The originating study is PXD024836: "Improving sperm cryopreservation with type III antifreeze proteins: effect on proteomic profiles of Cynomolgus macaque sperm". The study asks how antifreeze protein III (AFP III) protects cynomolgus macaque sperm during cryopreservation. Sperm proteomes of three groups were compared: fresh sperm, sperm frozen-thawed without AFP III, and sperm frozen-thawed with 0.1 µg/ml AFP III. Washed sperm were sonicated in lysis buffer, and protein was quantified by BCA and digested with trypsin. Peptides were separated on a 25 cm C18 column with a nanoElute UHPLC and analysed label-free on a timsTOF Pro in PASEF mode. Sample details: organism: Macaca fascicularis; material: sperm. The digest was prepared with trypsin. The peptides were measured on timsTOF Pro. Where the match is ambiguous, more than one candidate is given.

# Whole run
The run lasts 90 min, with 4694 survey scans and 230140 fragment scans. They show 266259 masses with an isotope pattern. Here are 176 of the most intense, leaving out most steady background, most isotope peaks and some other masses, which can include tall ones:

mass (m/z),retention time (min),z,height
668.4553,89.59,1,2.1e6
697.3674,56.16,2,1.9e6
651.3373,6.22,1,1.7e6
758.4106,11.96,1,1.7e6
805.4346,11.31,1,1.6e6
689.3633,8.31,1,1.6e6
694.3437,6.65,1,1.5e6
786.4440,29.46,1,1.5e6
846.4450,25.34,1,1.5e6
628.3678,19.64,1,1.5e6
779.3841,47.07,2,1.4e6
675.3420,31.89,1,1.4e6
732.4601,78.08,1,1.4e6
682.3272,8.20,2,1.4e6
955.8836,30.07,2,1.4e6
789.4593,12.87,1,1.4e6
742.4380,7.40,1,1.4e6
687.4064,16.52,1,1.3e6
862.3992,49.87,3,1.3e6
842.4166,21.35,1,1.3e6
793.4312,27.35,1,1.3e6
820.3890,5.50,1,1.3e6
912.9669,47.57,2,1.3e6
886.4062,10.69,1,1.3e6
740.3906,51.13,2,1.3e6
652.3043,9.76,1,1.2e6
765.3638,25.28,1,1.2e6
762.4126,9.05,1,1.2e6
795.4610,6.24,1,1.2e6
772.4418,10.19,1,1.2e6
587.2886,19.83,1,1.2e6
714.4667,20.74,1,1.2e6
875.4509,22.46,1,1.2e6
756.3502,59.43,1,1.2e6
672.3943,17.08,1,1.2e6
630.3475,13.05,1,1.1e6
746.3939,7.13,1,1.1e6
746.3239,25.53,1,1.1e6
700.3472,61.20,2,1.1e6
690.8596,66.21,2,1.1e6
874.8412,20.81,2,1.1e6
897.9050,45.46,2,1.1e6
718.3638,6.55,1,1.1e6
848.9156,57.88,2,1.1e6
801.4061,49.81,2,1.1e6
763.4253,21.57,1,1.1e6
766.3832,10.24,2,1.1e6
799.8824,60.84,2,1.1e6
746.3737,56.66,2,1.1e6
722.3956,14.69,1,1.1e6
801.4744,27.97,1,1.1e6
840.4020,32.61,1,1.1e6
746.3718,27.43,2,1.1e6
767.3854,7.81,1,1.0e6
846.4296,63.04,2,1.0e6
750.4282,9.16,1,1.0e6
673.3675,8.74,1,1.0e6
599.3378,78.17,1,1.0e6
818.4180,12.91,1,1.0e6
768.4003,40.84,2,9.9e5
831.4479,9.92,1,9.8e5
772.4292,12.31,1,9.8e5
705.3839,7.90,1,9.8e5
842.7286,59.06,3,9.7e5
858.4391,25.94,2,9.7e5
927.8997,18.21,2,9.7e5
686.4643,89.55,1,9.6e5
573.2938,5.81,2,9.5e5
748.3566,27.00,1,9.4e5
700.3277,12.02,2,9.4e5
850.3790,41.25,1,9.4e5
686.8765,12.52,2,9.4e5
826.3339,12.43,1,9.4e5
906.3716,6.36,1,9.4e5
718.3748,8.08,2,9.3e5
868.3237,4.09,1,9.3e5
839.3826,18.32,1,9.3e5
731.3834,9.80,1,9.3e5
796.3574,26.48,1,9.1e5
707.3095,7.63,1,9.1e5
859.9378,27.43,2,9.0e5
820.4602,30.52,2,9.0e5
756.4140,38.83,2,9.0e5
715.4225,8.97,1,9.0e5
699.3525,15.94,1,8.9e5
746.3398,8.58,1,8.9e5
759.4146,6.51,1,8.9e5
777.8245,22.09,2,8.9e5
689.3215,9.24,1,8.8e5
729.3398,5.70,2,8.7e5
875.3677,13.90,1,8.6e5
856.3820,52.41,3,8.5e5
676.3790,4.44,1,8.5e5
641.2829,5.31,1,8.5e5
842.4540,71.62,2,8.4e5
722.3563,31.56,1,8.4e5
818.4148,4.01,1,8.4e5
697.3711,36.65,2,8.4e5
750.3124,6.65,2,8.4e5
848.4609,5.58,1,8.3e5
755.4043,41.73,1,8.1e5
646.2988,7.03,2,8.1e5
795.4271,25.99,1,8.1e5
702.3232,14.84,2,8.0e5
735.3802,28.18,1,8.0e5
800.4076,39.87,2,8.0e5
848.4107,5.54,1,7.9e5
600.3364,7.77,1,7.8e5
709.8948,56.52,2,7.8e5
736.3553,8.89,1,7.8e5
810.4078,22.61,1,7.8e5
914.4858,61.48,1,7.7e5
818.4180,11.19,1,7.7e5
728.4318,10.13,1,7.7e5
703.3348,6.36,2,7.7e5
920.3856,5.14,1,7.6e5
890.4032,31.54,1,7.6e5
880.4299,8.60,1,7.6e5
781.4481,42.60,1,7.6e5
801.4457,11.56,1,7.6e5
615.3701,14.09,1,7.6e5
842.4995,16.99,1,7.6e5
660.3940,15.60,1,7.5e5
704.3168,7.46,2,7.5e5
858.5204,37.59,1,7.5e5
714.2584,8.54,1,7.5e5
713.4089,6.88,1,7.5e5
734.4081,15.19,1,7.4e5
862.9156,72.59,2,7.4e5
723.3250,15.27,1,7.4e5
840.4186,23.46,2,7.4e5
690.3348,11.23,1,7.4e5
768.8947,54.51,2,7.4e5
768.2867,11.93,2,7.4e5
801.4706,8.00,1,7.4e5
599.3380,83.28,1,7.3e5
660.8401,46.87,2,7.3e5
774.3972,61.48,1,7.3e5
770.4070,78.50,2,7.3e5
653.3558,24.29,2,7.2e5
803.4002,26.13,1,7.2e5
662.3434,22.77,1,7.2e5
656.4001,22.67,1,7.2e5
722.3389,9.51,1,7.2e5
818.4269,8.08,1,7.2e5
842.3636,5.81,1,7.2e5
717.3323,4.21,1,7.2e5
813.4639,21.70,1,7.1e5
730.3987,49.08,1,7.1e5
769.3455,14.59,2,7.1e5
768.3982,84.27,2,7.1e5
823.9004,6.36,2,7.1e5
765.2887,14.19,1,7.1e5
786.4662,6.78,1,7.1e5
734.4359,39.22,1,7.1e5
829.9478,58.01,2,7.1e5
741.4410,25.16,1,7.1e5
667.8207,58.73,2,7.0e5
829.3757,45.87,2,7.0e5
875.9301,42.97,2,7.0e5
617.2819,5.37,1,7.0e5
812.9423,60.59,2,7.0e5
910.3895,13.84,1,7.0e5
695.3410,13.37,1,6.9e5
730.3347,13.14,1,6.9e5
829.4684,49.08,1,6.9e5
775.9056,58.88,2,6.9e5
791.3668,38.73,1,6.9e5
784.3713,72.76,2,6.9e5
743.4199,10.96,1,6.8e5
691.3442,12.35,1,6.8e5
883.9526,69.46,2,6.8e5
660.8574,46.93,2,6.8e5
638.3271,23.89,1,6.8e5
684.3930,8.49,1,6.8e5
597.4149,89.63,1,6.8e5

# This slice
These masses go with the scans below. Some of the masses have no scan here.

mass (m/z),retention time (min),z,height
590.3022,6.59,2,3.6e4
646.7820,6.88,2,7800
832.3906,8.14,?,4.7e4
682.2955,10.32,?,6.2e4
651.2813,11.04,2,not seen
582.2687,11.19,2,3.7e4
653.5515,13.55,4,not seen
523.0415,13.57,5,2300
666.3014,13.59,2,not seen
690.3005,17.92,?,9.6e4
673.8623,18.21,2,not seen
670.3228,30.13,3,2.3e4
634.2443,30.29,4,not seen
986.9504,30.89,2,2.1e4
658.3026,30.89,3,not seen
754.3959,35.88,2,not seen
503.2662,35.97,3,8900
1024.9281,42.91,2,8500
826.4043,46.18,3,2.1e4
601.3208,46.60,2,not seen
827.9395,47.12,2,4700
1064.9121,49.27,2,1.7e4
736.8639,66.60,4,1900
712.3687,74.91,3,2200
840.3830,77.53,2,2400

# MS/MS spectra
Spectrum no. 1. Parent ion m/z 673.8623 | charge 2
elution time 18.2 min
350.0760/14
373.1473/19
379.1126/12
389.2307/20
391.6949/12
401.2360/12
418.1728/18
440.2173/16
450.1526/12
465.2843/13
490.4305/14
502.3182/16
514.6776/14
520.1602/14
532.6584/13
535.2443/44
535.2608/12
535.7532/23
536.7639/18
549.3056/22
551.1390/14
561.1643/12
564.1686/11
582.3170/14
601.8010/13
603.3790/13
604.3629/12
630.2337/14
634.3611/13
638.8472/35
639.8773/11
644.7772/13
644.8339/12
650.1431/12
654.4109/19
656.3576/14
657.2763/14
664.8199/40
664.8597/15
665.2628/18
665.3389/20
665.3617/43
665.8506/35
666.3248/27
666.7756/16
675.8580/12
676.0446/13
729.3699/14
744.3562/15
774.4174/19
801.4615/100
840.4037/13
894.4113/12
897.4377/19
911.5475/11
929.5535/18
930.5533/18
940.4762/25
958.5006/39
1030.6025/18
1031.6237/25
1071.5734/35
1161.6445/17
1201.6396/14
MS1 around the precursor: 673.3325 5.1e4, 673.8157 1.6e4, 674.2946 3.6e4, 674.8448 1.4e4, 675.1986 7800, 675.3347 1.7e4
Marked peaks: y3 at 389.2307 | y4 at 502.3182 | y7 at 801.4615 | y7^2 at 401.2360 | y8 at 929.5535 | y8^2 at 465.2843 | y9 at 1030.6025 | y10 at 1161.6445 | b4 at 418.1728 | b7 at 744.3562 | b9 at 958.5006 | b10 at 1071.5734 | y8-H2O at 911.5475 | b9-H2O at 940.4762 | parent-H2O^2 at 664.8597 | parent-NH3^2 at 665.3617 | y8+i at 930.5533
Sequence: ANMTKPTTIIEK, 0.99

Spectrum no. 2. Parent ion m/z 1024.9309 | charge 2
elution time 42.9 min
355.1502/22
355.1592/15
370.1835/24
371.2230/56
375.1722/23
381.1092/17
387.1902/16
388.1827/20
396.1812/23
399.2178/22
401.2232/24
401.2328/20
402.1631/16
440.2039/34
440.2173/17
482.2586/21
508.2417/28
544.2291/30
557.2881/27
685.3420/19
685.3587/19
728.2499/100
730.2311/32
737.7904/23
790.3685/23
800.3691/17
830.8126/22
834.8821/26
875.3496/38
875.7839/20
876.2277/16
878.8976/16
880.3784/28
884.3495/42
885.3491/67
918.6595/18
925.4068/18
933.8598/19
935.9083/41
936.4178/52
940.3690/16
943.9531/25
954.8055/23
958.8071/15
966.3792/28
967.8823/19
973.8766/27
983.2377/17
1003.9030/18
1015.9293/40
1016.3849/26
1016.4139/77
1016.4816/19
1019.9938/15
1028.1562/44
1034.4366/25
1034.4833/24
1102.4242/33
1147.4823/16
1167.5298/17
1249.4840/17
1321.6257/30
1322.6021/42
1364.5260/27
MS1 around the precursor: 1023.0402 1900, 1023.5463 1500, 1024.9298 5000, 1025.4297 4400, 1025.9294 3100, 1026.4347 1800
Marked peaks: y3 at 381.1092 | y6 at 728.2499 | y7 at 884.3495 | y9 at 1102.4242 | y10 at 1249.4840 | y11 at 1364.5260 | y15^2 at 875.3496 | b4 at 399.2178 | b6 at 557.2881 | b7 at 685.3587 | b8 at 800.3691 | b10 at 1034.4833 | b12 at 1321.6257 | b15^2 at 834.8821 | b17^2 at 935.9083 | y12-H2O^2 at 737.7904 | b10-H2O at 1016.4816 | b11-H2O at 1147.4823 | a4 at 371.2230 | parent-H2O^2 at 1015.9293 | parent-NH3^2 at 1016.4139 | b17^2+i at 936.4178
Sequence: LADVSAQDFSMRPSYSDC(cam), 0.99

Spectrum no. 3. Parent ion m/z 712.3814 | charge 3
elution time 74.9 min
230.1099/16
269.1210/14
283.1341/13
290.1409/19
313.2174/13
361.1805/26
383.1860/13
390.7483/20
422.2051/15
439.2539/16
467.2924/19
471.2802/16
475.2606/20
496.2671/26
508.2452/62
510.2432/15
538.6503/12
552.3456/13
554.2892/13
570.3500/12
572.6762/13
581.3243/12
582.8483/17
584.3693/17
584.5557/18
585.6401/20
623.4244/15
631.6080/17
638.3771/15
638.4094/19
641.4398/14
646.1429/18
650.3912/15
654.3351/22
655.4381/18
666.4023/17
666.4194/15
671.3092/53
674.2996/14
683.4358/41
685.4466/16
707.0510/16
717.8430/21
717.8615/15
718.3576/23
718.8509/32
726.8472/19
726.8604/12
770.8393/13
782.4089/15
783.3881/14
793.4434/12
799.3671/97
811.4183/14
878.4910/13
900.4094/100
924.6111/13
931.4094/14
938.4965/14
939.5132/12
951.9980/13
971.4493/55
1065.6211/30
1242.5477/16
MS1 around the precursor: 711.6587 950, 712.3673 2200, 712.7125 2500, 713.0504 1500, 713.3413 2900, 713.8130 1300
Marked peaks: y2 at 290.1409 | y3 at 361.1805 | y4 at 508.2452 | y5 at 671.3092 | y6 at 799.3671 | y7 at 900.4094 | y8 at 971.4493 | y11 at 1242.5477 | y13^2 at 726.8604 | y14^2 at 783.3881 | b5 at 570.3500 | b6 at 683.4358 | b7^2 at 390.7483 | b10 at 1065.6211 | b11^2 at 582.8483 | y13-H2O^2 at 717.8430 | b5-H2O at 552.3456 | b6-NH3 at 666.4194 | b9-NH3^2 at 467.2924 | int TQ at 230.1099 | int PIGD at 383.1860
Sequence: VVLSK(carb)LPIGDVATQYFADR, 0.85; something unlisted, 0.15

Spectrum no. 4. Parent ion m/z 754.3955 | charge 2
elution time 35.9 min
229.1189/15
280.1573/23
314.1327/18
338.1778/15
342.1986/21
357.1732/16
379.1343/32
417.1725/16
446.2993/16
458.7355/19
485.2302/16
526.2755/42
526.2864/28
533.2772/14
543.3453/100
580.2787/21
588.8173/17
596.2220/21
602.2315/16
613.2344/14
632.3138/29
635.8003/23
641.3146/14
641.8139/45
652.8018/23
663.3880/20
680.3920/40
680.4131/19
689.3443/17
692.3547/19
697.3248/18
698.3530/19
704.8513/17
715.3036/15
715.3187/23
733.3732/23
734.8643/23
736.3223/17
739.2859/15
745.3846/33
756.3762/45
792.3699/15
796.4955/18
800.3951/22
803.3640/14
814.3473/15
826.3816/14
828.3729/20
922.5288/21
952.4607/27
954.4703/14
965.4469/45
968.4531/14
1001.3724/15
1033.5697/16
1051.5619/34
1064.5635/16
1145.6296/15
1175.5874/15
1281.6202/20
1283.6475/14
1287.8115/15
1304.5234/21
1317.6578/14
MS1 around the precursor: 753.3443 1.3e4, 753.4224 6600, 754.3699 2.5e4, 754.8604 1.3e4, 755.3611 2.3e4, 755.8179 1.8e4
Marked peaks: y4 at 446.2993 | y5 at 543.3453 | y6 at 680.4131 | y8 at 922.5288 | y9 at 1051.5619 | y9^2 at 526.2864 | y11 at 1281.6202 | y11^2 at 641.3146 | b3 at 342.1986 | b6 at 715.3187 | b8 at 965.4469 | b10 at 1175.5874 | y6-NH3 at 663.3880 | y9-H2O at 1033.5697 | y11-H2O^2 at 632.3138 | y12-NH3^2 at 689.3443 | parent-H2O^2 at 745.3846
Sequence: LLDDEEIHPLSVK, 0.99

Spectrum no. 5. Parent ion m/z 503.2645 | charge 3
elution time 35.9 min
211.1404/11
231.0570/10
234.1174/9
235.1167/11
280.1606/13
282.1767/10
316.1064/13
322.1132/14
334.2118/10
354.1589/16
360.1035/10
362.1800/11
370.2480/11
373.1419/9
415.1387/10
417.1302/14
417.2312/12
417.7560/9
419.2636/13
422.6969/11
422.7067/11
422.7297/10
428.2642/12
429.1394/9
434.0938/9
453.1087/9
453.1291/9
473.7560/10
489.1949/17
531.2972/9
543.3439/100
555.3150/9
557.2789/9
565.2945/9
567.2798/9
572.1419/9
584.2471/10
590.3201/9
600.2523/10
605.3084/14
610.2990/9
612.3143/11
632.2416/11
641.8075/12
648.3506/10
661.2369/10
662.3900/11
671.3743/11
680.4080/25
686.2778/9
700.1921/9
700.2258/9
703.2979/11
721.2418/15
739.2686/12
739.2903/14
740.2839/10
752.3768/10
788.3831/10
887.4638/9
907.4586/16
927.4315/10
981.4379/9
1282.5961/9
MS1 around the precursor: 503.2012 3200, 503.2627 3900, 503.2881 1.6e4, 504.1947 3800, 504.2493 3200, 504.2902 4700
Marked peaks: y5 at 543.3439 | y6 at 680.4080 | y6-H2O at 662.3900
Sequence: LLDDEEIHPLSVK, 0.60; something unlisted, 0.40

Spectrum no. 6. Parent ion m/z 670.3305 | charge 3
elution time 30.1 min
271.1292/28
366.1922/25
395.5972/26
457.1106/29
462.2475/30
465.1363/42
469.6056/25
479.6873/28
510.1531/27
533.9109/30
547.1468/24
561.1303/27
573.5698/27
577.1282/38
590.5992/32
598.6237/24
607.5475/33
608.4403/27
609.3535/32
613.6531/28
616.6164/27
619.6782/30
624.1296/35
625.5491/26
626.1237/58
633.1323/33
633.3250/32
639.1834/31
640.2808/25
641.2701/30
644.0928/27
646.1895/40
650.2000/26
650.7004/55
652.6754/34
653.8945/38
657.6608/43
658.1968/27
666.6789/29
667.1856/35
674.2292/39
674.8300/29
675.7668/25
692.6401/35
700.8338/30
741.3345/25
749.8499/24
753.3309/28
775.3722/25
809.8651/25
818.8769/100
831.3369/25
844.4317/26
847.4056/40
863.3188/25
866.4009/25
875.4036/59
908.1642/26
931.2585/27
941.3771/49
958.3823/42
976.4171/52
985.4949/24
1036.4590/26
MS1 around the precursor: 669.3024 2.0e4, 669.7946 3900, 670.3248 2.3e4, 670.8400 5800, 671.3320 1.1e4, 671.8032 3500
Marked peaks: y4 at 462.2475 | y12^2 at 749.8499 | b10^2 at 674.8300 | y12-NH3^2 at 741.3345 | y13-NH3^2 at 809.8651 | y14-NH3^2 at 866.4009
Sequence: FLIHEQQEHWAQDLSK, 0.60; something unlisted, 0.40

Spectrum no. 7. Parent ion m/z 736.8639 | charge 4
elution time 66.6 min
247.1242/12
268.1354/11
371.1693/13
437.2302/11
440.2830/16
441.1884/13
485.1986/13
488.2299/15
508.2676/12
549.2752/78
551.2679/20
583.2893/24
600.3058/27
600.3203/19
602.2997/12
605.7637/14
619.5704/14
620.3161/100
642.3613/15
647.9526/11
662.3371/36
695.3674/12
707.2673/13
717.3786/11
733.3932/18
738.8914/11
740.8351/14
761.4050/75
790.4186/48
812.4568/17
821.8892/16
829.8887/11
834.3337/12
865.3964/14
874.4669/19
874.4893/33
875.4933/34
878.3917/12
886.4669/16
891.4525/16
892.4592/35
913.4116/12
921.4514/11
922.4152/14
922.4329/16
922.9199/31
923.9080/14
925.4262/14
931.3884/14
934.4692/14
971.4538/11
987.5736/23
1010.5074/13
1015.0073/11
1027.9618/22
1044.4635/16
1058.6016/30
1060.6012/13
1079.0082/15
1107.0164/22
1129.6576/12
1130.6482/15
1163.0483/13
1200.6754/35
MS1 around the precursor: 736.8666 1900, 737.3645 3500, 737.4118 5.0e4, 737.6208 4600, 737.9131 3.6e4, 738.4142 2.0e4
Marked peaks: y4 at 549.2752 | y5 at 620.3161 | y6 at 733.3932 | y7 at 790.4186 | y8 at 891.4525 | b8 at 931.3884 | b9 at 1044.4635 | b16^2 at 922.4329 | b21^2 at 1163.0483 | y5-H2O at 602.2997 | y8-H2O^2 at 437.2302 | b16-H2O^2 at 913.4116
Sequence: GEPAHFEYLMYPLHSAPITGLATC(cam)IR, 0.90
Probable second peptide in the scan: C(cam)LAAALIVLTESGR (2+), giving y7 at 761.4050 | y8 at 874.4893 | y9 at 987.5736 | y11 at 1129.6576

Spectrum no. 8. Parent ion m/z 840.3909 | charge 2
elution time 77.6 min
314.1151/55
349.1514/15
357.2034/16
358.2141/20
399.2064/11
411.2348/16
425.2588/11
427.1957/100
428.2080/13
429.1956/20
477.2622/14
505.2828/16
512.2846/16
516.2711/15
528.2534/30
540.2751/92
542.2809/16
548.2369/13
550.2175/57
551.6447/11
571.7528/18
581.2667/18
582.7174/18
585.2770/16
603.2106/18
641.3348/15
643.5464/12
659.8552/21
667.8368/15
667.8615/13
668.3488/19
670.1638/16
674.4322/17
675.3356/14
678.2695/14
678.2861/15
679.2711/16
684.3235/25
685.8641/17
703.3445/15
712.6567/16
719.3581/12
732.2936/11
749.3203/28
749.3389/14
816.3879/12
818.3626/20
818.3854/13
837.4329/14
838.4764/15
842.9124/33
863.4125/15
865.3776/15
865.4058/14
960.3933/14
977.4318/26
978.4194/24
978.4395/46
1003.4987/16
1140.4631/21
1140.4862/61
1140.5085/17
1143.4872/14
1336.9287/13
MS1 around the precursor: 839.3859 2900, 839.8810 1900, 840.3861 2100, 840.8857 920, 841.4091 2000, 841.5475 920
Marked peaks: y4 at 550.2175 | y5 at 678.2861 | y6 at 749.3203 | y8 at 977.4318 | y9 at 1140.5085 | b3 at 314.1151 | b4 at 427.1957 | b5 at 540.2751 | b6 at 703.3445 | b7 at 818.3854 | y6-NH3 at 732.2936 | y8-NH3 at 960.3933 | y11-NH3^2 at 675.3356 | a4 at 399.2064 | a5 at 512.2846
Sequence: C(pyrocam)AVILYDIAQC(cam)ENK, 0.40; something unlisted, 0.60

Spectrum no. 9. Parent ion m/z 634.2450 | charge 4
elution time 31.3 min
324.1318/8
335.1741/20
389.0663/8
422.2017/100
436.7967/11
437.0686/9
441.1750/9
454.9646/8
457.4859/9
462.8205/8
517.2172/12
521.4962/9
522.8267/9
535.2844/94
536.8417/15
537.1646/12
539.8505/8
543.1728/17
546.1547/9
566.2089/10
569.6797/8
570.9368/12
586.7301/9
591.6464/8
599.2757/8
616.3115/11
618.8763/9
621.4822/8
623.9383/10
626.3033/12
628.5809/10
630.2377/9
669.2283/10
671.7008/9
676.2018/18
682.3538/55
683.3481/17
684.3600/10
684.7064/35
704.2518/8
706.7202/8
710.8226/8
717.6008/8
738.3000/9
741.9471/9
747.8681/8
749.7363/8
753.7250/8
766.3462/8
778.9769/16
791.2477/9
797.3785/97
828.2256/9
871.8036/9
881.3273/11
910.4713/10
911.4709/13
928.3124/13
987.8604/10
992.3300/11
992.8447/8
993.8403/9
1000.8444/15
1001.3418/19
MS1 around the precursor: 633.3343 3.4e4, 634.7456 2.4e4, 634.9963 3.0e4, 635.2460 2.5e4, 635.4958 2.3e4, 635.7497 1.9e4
Marked peaks: no ion series assigned
Sequence: no reliable match

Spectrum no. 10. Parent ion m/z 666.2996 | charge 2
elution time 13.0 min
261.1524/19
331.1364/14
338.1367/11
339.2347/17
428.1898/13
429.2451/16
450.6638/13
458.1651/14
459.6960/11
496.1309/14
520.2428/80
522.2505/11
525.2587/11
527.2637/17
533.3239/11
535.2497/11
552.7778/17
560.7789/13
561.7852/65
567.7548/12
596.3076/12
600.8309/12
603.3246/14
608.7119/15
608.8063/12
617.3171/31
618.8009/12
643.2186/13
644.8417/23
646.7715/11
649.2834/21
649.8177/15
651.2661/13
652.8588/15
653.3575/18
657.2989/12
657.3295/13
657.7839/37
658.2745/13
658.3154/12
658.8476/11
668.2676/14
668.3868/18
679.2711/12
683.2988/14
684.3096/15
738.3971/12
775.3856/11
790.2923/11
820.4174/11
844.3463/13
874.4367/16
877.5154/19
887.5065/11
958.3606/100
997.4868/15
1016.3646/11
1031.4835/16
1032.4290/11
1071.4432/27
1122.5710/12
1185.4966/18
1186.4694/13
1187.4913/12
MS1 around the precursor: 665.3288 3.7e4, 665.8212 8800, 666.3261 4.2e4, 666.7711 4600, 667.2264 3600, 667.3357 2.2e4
Marked peaks: y2 at 261.1524 | y5 at 649.2834 | b4 at 520.2428 | b7 at 958.3606 | b8 at 1071.4432 | parent-H2O^2 at 657.2989 | parent-NH3^2 at 657.7839
Sequence: RFTDYC(cam)DLNK, 0.90

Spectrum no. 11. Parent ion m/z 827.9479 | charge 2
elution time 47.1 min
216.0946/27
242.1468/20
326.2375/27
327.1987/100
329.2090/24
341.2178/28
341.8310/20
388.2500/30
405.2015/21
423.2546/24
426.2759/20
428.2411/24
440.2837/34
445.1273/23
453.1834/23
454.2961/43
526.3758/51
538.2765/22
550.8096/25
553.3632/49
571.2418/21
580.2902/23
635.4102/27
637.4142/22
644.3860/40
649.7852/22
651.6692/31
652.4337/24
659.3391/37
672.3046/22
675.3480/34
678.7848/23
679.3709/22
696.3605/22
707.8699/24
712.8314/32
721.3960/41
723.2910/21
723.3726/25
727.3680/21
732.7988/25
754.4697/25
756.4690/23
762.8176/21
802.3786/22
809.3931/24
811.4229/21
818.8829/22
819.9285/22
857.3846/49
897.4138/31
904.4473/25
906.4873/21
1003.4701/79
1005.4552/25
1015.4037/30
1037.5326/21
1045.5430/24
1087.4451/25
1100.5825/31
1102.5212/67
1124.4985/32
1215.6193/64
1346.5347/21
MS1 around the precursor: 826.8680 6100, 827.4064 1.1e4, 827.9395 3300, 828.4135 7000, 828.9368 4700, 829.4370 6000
Marked peaks: y3 at 388.2500 | y8 at 1003.4701 | y9 at 1102.5212 | y10 at 1215.6193 | y12^2 at 721.3960 | b3 at 327.1987 | b4 at 440.2837 | b5 at 553.3632 | b6 at 652.4337 | y7-NH3 at 857.3846 | b4-NH3 at 423.2546 | b6-NH3 at 635.4102 | int NIL at 341.2178 | int NILL at 454.2961
Sequence: VNILLVEN(deam)DQQLQK, 0.15; VNILLVENDQQ(deam)LQK, 0.15; VNILLVENDQ(deam)QLQK, 0.10; something unlisted, 0.60

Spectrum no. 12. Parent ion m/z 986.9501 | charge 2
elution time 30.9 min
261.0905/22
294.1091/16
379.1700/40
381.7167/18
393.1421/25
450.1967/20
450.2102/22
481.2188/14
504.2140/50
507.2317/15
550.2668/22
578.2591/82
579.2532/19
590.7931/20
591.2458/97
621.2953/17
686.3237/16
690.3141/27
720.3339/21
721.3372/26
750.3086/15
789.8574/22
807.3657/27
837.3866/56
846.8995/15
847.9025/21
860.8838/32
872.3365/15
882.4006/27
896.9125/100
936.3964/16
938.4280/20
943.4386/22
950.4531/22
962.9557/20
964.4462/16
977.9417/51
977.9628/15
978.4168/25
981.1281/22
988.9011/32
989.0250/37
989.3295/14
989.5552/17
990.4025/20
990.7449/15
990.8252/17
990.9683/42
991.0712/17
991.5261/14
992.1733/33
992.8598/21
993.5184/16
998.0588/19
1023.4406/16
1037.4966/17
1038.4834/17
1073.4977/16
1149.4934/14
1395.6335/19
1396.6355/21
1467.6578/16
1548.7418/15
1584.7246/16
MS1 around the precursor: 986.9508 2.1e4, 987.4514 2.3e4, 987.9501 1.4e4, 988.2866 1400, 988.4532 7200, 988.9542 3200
Marked peaks: y4 at 504.2140 | y5 at 591.2458 | y6 at 690.3141 | y7 at 837.3866 | y8 at 950.4531 | y9 at 1037.4966 | y13 at 1395.6335 | y19^2 at 938.4280 | b4 at 379.1700 | b5 at 450.2102 | b6 at 507.2317 | b7 at 578.2591 | b9 at 720.3339 | b10 at 807.3657 | b11 at 936.3964 | b12 at 1023.4406 | b18^2 at 860.8838 | y10-NH3 at 1149.4934 | a7 at 550.2668 | parent-H2O^2 at 977.9628 | y13+i at 1396.6355
Sequence: PSGHAGAAASESLFVSNHAY, 0.99

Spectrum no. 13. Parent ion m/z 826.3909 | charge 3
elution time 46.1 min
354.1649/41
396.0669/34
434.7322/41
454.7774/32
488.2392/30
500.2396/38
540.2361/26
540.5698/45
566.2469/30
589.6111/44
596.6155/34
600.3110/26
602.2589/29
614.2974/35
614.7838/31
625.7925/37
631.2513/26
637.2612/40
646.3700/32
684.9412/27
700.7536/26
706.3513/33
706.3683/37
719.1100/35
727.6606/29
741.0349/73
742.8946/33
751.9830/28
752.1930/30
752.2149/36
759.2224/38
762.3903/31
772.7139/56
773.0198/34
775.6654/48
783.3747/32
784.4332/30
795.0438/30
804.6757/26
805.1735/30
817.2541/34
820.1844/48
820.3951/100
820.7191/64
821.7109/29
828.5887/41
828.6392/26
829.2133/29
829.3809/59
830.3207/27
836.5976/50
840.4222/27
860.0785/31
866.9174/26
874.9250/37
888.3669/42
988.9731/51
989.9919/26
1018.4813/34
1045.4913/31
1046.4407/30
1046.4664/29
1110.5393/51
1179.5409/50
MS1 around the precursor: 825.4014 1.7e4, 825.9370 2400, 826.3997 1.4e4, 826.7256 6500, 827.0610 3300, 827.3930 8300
Marked peaks: y7^2 at 434.7322 | y10^2 at 614.2974 | y12^2 at 706.3513 | y15^2 at 874.9250 | y17^2 at 988.9731 | y20^3 at 783.3747 | b10 at 1179.5409 | b11^2 at 625.7925 | b3-H2O at 354.1649 | parent-H2O^3 at 820.3951 | parent-NH3^3 at 820.7191
Sequence: EELEEVAHELAETEHENTVLR, 0.90

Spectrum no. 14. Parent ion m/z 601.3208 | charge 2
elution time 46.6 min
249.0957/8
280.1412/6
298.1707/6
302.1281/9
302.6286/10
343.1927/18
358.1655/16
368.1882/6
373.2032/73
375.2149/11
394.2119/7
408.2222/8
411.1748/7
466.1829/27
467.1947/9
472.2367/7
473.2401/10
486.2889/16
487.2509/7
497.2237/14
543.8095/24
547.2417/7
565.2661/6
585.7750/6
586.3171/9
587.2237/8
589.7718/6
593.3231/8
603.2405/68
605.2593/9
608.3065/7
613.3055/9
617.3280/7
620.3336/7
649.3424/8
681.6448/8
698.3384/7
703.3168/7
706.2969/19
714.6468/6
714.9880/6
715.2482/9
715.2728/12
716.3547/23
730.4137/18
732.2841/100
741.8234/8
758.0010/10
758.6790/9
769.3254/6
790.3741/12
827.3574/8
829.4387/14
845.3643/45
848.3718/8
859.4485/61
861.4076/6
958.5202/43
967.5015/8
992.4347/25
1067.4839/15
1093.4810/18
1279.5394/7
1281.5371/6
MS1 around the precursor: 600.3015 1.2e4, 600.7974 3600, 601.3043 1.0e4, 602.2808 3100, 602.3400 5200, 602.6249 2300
Marked peaks: y3 at 373.2032 | y4 at 486.2889 | y5 at 617.3280 | y6 at 730.4137 | y7 at 859.4485 | y8 at 958.5202 | y9^2 at 543.8095 | b3 at 343.1927 | b4 at 472.2367 | b6 at 716.3547 | b7 at 829.4387 | b6-H2O at 698.3384 | int VELM at 473.2401 | int ELML at 487.2509
Sequence: DKVELMLPEK, 0.99

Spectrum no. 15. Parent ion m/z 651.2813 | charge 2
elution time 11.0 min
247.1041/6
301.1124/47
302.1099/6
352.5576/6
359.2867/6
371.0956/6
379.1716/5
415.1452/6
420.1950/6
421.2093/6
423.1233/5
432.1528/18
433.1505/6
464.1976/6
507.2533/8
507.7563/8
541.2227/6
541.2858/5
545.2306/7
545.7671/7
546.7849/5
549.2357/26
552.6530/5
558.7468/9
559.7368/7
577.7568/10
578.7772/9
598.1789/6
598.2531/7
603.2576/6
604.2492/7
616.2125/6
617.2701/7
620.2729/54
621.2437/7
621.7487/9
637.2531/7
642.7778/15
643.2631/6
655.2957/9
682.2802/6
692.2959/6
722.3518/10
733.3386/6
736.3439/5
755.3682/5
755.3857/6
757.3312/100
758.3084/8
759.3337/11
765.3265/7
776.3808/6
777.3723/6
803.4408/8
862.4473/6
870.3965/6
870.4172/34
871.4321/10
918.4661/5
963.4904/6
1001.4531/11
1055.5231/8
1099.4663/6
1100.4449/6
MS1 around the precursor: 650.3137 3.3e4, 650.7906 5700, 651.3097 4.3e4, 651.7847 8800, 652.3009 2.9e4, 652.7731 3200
Marked peaks: y3 at 420.1950 | y4 at 549.2357 | y5 at 620.2729 | y6 at 757.3312 | y6^2 at 379.1716 | y7 at 870.4172 | y8 at 1001.4531 | y9^2 at 558.7468 | b3 at 301.1124 | b4 at 432.1528 | b5 at 545.2306 | b6 at 682.2802 | y5-NH3 at 603.2576 | y9-NH3 at 1099.4663 | parent-NH3^2 at 642.7778
Sequence: ANDMIHAENMR, 0.99

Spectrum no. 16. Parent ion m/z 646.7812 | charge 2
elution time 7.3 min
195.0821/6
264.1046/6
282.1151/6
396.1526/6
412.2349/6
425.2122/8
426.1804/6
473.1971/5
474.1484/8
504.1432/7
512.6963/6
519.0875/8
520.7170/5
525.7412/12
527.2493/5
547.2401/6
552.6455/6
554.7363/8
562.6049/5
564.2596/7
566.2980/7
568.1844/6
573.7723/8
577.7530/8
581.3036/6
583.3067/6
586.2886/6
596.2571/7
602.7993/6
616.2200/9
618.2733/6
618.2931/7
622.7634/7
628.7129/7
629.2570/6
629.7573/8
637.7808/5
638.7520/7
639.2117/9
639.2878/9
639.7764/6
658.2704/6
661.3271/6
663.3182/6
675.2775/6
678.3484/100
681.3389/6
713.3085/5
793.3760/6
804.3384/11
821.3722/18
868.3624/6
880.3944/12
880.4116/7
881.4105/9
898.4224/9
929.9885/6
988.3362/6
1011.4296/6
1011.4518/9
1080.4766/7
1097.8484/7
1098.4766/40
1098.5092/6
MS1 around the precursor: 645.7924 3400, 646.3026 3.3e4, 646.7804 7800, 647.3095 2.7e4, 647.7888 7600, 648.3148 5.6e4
Marked peaks: y3 at 425.2122 | y5 at 581.3036 | y6 at 678.3484 | y7 at 793.3760 | y8 at 880.4116 | y9 at 1011.4518 | y10 at 1098.4766 | y11^2 at 618.2733 | b3 at 282.1151 | b9 at 868.3624 | y6-NH3 at 661.3271 | y10-H2O at 1080.4766 | b3-H2O at 264.1046 | parent-H2O^2 at 637.7808
Sequence: GHSMSDPGVSYR, 0.99

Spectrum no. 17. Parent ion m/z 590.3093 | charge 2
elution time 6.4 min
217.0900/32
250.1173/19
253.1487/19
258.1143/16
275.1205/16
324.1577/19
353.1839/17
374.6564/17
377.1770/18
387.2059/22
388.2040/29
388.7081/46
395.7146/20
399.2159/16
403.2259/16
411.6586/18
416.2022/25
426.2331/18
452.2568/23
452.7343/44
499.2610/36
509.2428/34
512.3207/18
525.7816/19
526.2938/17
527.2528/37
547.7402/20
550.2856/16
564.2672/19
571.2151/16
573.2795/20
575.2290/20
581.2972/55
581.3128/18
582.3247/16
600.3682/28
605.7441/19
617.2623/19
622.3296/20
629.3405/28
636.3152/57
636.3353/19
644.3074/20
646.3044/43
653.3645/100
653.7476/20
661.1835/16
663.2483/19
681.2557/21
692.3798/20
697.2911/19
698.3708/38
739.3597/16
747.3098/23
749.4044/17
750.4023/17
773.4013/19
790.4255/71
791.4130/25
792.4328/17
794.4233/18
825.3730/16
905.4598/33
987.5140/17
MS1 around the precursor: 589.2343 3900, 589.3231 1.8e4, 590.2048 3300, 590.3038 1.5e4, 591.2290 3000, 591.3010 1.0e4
Marked peaks: y3 at 403.2259 | y5 at 653.3645 | y6 at 790.4255 | y6^2 at 395.7146 | y7^2 at 452.2568 | y8^2 at 525.7816 | b4 at 527.2528 | b7 at 905.4598 | y5-NH3 at 636.3353 | y6-NH3 at 773.4013 | y6-NH3^2 at 387.2059 | b4-H2O at 509.2428 | b5-H2O at 646.3044 | a4 at 499.2610 | parent-H2O^2 at 581.3128 | int LHH at 388.2040
Sequence: EFLHHLQQK, 0.99

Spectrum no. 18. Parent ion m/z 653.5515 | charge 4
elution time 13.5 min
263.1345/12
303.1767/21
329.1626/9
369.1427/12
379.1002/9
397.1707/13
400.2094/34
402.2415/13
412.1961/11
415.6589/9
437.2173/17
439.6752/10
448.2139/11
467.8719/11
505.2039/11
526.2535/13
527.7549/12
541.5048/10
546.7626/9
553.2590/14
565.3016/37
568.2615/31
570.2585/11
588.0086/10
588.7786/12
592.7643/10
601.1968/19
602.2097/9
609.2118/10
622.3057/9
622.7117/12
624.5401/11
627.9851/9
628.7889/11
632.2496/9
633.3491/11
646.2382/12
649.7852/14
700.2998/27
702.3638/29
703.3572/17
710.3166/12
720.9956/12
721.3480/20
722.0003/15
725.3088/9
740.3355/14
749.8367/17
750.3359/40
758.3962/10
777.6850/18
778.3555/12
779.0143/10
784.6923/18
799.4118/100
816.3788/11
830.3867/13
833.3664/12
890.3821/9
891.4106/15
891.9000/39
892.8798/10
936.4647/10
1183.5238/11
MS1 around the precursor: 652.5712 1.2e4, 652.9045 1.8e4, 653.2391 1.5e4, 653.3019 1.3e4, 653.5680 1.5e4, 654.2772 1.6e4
Marked peaks: y3 at 303.1767 | y4 at 402.2415 | y5 at 565.3016 | y6 at 702.3638 | y7 at 799.4118 | y7^2 at 400.2094 | y8 at 936.4647 | y10 at 1183.5238 | y11^2 at 649.7852 | y12^2 at 700.2998 | y13^2 at 749.8367 | y15^2 at 891.4106 | y19^3 at 720.9956 | b2 at 263.1345 | b8 at 830.3867
Sequence: VYMGHGGKPWVTDC(cam)SHPHYVAGR, 0.99

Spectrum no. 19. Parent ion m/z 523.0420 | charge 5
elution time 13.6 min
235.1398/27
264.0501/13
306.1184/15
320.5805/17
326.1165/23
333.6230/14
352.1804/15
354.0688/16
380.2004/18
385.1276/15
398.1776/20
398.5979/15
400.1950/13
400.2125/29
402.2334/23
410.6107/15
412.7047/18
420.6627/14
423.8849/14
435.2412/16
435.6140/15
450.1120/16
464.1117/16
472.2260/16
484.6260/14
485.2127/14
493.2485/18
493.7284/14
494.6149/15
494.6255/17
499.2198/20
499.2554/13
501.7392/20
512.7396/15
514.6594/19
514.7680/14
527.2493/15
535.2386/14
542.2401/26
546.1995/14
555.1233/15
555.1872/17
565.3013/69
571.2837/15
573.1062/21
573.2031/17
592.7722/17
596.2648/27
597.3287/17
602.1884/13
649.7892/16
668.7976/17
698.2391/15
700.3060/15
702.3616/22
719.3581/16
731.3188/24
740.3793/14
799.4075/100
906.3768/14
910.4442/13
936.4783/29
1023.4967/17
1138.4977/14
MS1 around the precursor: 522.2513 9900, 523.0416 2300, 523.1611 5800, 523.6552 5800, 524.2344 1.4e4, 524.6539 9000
Same neutral mass as scan 18, at another charge and at about the same time. Shared peaks include that scan's y5, y6, y7, y7^2, y8, y11^2 and y12^2.
Marked peaks: y5 at 565.3013 | y6 at 702.3616 | y7 at 799.4075 | y7^2 at 400.2125 | y8 at 936.4783 | y9 at 1023.4967 | y11^2 at 649.7892 | y12^2 at 700.3060 | a2 at 235.1398 | int HGGK at 380.2004 | int C(cam)SH at 385.1276 | int PHY at 398.1776 | int HYV at 400.1950 | int HPHY at 535.2386
Sequence: VYMGHGGKPWVTDC(cam)SHPHYVAGR, 0.90

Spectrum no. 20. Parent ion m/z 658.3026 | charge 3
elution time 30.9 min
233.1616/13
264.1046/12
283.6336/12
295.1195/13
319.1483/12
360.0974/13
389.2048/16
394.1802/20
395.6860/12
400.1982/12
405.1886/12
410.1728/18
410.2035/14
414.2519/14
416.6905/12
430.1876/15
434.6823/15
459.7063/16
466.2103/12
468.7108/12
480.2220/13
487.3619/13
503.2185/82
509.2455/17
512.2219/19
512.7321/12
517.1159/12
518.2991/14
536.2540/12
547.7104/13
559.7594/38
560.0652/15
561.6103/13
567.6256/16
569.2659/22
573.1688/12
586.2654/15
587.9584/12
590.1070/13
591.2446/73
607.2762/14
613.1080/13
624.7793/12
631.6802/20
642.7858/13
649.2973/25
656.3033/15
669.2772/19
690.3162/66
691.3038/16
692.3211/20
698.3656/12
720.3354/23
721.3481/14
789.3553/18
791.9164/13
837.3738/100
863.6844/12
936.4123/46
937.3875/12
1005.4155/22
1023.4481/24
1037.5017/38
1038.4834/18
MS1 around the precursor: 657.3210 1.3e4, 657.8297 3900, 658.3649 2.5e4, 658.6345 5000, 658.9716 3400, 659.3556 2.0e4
The same neutral mass as scan 12, at another charge and at about the same time. The peaks in common include scan 12's b9, b11, b12, y5, y6, y7 and y9.
Marked peaks: y5 at 591.2446 | y6 at 690.3162 | y7 at 837.3738 | y9 at 1037.5017 | b8 at 649.2973 | b9 at 720.3354 | b11 at 936.4123 | b11^2 at 468.7108 | b12 at 1023.4481 | b12^2 at 512.2219 | b10-H2O at 789.3553 | b11-H2O^2 at 459.7063 | b12-H2O at 1005.4155 | b12-H2O^2 at 503.2185 | b13-H2O^2 at 559.7594 | int SNHA at 410.1728
Sequence: PSGHAGAAASESLFVSNHAY, 0.90

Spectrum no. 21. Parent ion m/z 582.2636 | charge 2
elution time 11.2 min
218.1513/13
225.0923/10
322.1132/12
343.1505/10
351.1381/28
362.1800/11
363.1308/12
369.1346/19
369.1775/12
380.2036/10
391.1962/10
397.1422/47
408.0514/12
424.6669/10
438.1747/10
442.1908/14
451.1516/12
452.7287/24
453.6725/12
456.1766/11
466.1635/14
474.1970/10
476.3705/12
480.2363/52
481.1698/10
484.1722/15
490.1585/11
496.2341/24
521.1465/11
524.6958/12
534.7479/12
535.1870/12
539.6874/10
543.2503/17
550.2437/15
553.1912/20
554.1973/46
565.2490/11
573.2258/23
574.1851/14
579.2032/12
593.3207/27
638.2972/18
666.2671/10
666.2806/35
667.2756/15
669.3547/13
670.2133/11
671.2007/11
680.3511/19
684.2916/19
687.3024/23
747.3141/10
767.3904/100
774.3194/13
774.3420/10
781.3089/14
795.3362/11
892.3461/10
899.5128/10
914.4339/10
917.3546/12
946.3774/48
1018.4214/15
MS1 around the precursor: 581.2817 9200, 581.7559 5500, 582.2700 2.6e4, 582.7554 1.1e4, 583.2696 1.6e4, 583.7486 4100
Marked peaks: y2 at 218.1513 | y4 at 480.2363 | y5 at 593.3207 | y6 at 680.3511 | y7 at 767.3904 | y8^2 at 452.7287 | y9^2 at 496.2341 | b4 at 397.1422 | b5 at 484.1722 | b7 at 684.2916 | b9 at 946.3774 | b5-H2O at 466.1635 | b6-H2O at 553.1912 | b7-H2O at 666.2806 | a5 at 456.1766
Sequence: GDSHSSIFDAK, 0.99

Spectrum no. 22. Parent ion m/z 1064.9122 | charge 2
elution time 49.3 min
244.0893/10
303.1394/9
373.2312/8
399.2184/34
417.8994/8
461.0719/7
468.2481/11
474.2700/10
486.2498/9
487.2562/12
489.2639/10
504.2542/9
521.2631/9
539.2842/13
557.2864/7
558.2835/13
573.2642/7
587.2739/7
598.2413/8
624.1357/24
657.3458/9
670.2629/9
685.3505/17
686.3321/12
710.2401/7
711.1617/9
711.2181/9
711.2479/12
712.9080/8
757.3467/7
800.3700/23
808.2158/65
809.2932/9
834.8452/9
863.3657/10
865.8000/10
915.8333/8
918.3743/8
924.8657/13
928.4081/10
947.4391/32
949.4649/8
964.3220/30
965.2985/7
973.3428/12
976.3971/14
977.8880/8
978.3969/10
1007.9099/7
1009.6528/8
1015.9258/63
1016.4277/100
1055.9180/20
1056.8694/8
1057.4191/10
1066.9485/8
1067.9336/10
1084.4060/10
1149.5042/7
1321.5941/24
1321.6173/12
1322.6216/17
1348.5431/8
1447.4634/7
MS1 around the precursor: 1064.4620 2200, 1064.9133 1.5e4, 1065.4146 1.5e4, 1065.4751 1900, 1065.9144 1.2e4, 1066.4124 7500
Relative to scan 2, this peptide measures about 79.96 Da heavier. The peaks in common include scan 2's b4, b6, b7, b8 and b12. Shifted by that mass: scan 2's y3 to 461.0719, y6 to 808.2158, y7 to 964.3220.
Marked peaks: y3 at 461.0719 | y4 at 624.1357 | y5 at 711.1617 | y6 at 808.2158 | y7 at 964.3220 | y14^2 at 865.8000 | b4 at 399.2184 | b5 at 486.2498 | b6 at 557.2864 | b7 at 685.3505 | b8 at 800.3700 | b9 at 947.4391 | b12 at 1321.6173 | b16^2 at 918.3743 | y6-H3PO4 at 710.2401 | y9-H3PO4 at 1084.4060 | b5-H2O at 468.2481 | b6-H2O at 539.2842 | a7 at 657.3458 | parent-H3PO4^2 at 1015.9258 | parent-H2O^2 at 1055.9180 | int QD at 244.0893 | int RPSY at 504.2542 | parent-H3PO4^2+i at 1016.4277 | b12+i at 1322.6216
Sequence: LADVSAQDFSMRPSYS(ph)DC(cam), 0.75; LADVSAQDFSMRPS(ph)YSDC(cam), 0.15

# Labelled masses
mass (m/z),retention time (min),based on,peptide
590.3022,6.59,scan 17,EFLHHLQQK
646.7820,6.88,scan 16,GHSMSDPGVSYR
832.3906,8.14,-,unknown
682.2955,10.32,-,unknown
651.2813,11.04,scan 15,ANDMIHAENMR
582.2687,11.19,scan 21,GDSHSSIFDAK
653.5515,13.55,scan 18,VYMGHGGKPWVTDC(cam)SHPHYVAGR
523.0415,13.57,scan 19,VYMGHGGKPWVTDC(cam)SHPHYVAGR
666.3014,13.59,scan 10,RFTDYC(cam)DLNK
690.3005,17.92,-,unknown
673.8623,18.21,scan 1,ANMTKPTTIIEK
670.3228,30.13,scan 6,FLIHEQQEHWAQDLSK (uncertain)
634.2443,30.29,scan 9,unknown
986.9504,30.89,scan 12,PSGHAGAAASESLFVSNHAY
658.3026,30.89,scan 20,PSGHAGAAASESLFVSNHAY
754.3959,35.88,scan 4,LLDDEEIHPLSVK
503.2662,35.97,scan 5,LLDDEEIHPLSVK (uncertain)
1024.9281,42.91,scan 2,LADVSAQDFSMRPSYSDC(cam)
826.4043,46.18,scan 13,EELEEVAHELAETEHENTVLR
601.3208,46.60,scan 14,DKVELMLPEK
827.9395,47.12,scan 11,VNILLVEN(deam)DQQLQK (only a guess)
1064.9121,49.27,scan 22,LADVSAQDFSMRPSYS(ph)DC(cam) (site uncertain)
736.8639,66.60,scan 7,GEPAHFEYLMYPLHSAPITGLATC(cam)IR
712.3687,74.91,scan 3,VVLSK(carb)LPIGDVATQYFADR
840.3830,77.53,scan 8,C(pyrocam)AVILYDIAQC(cam)ENK (only a guess)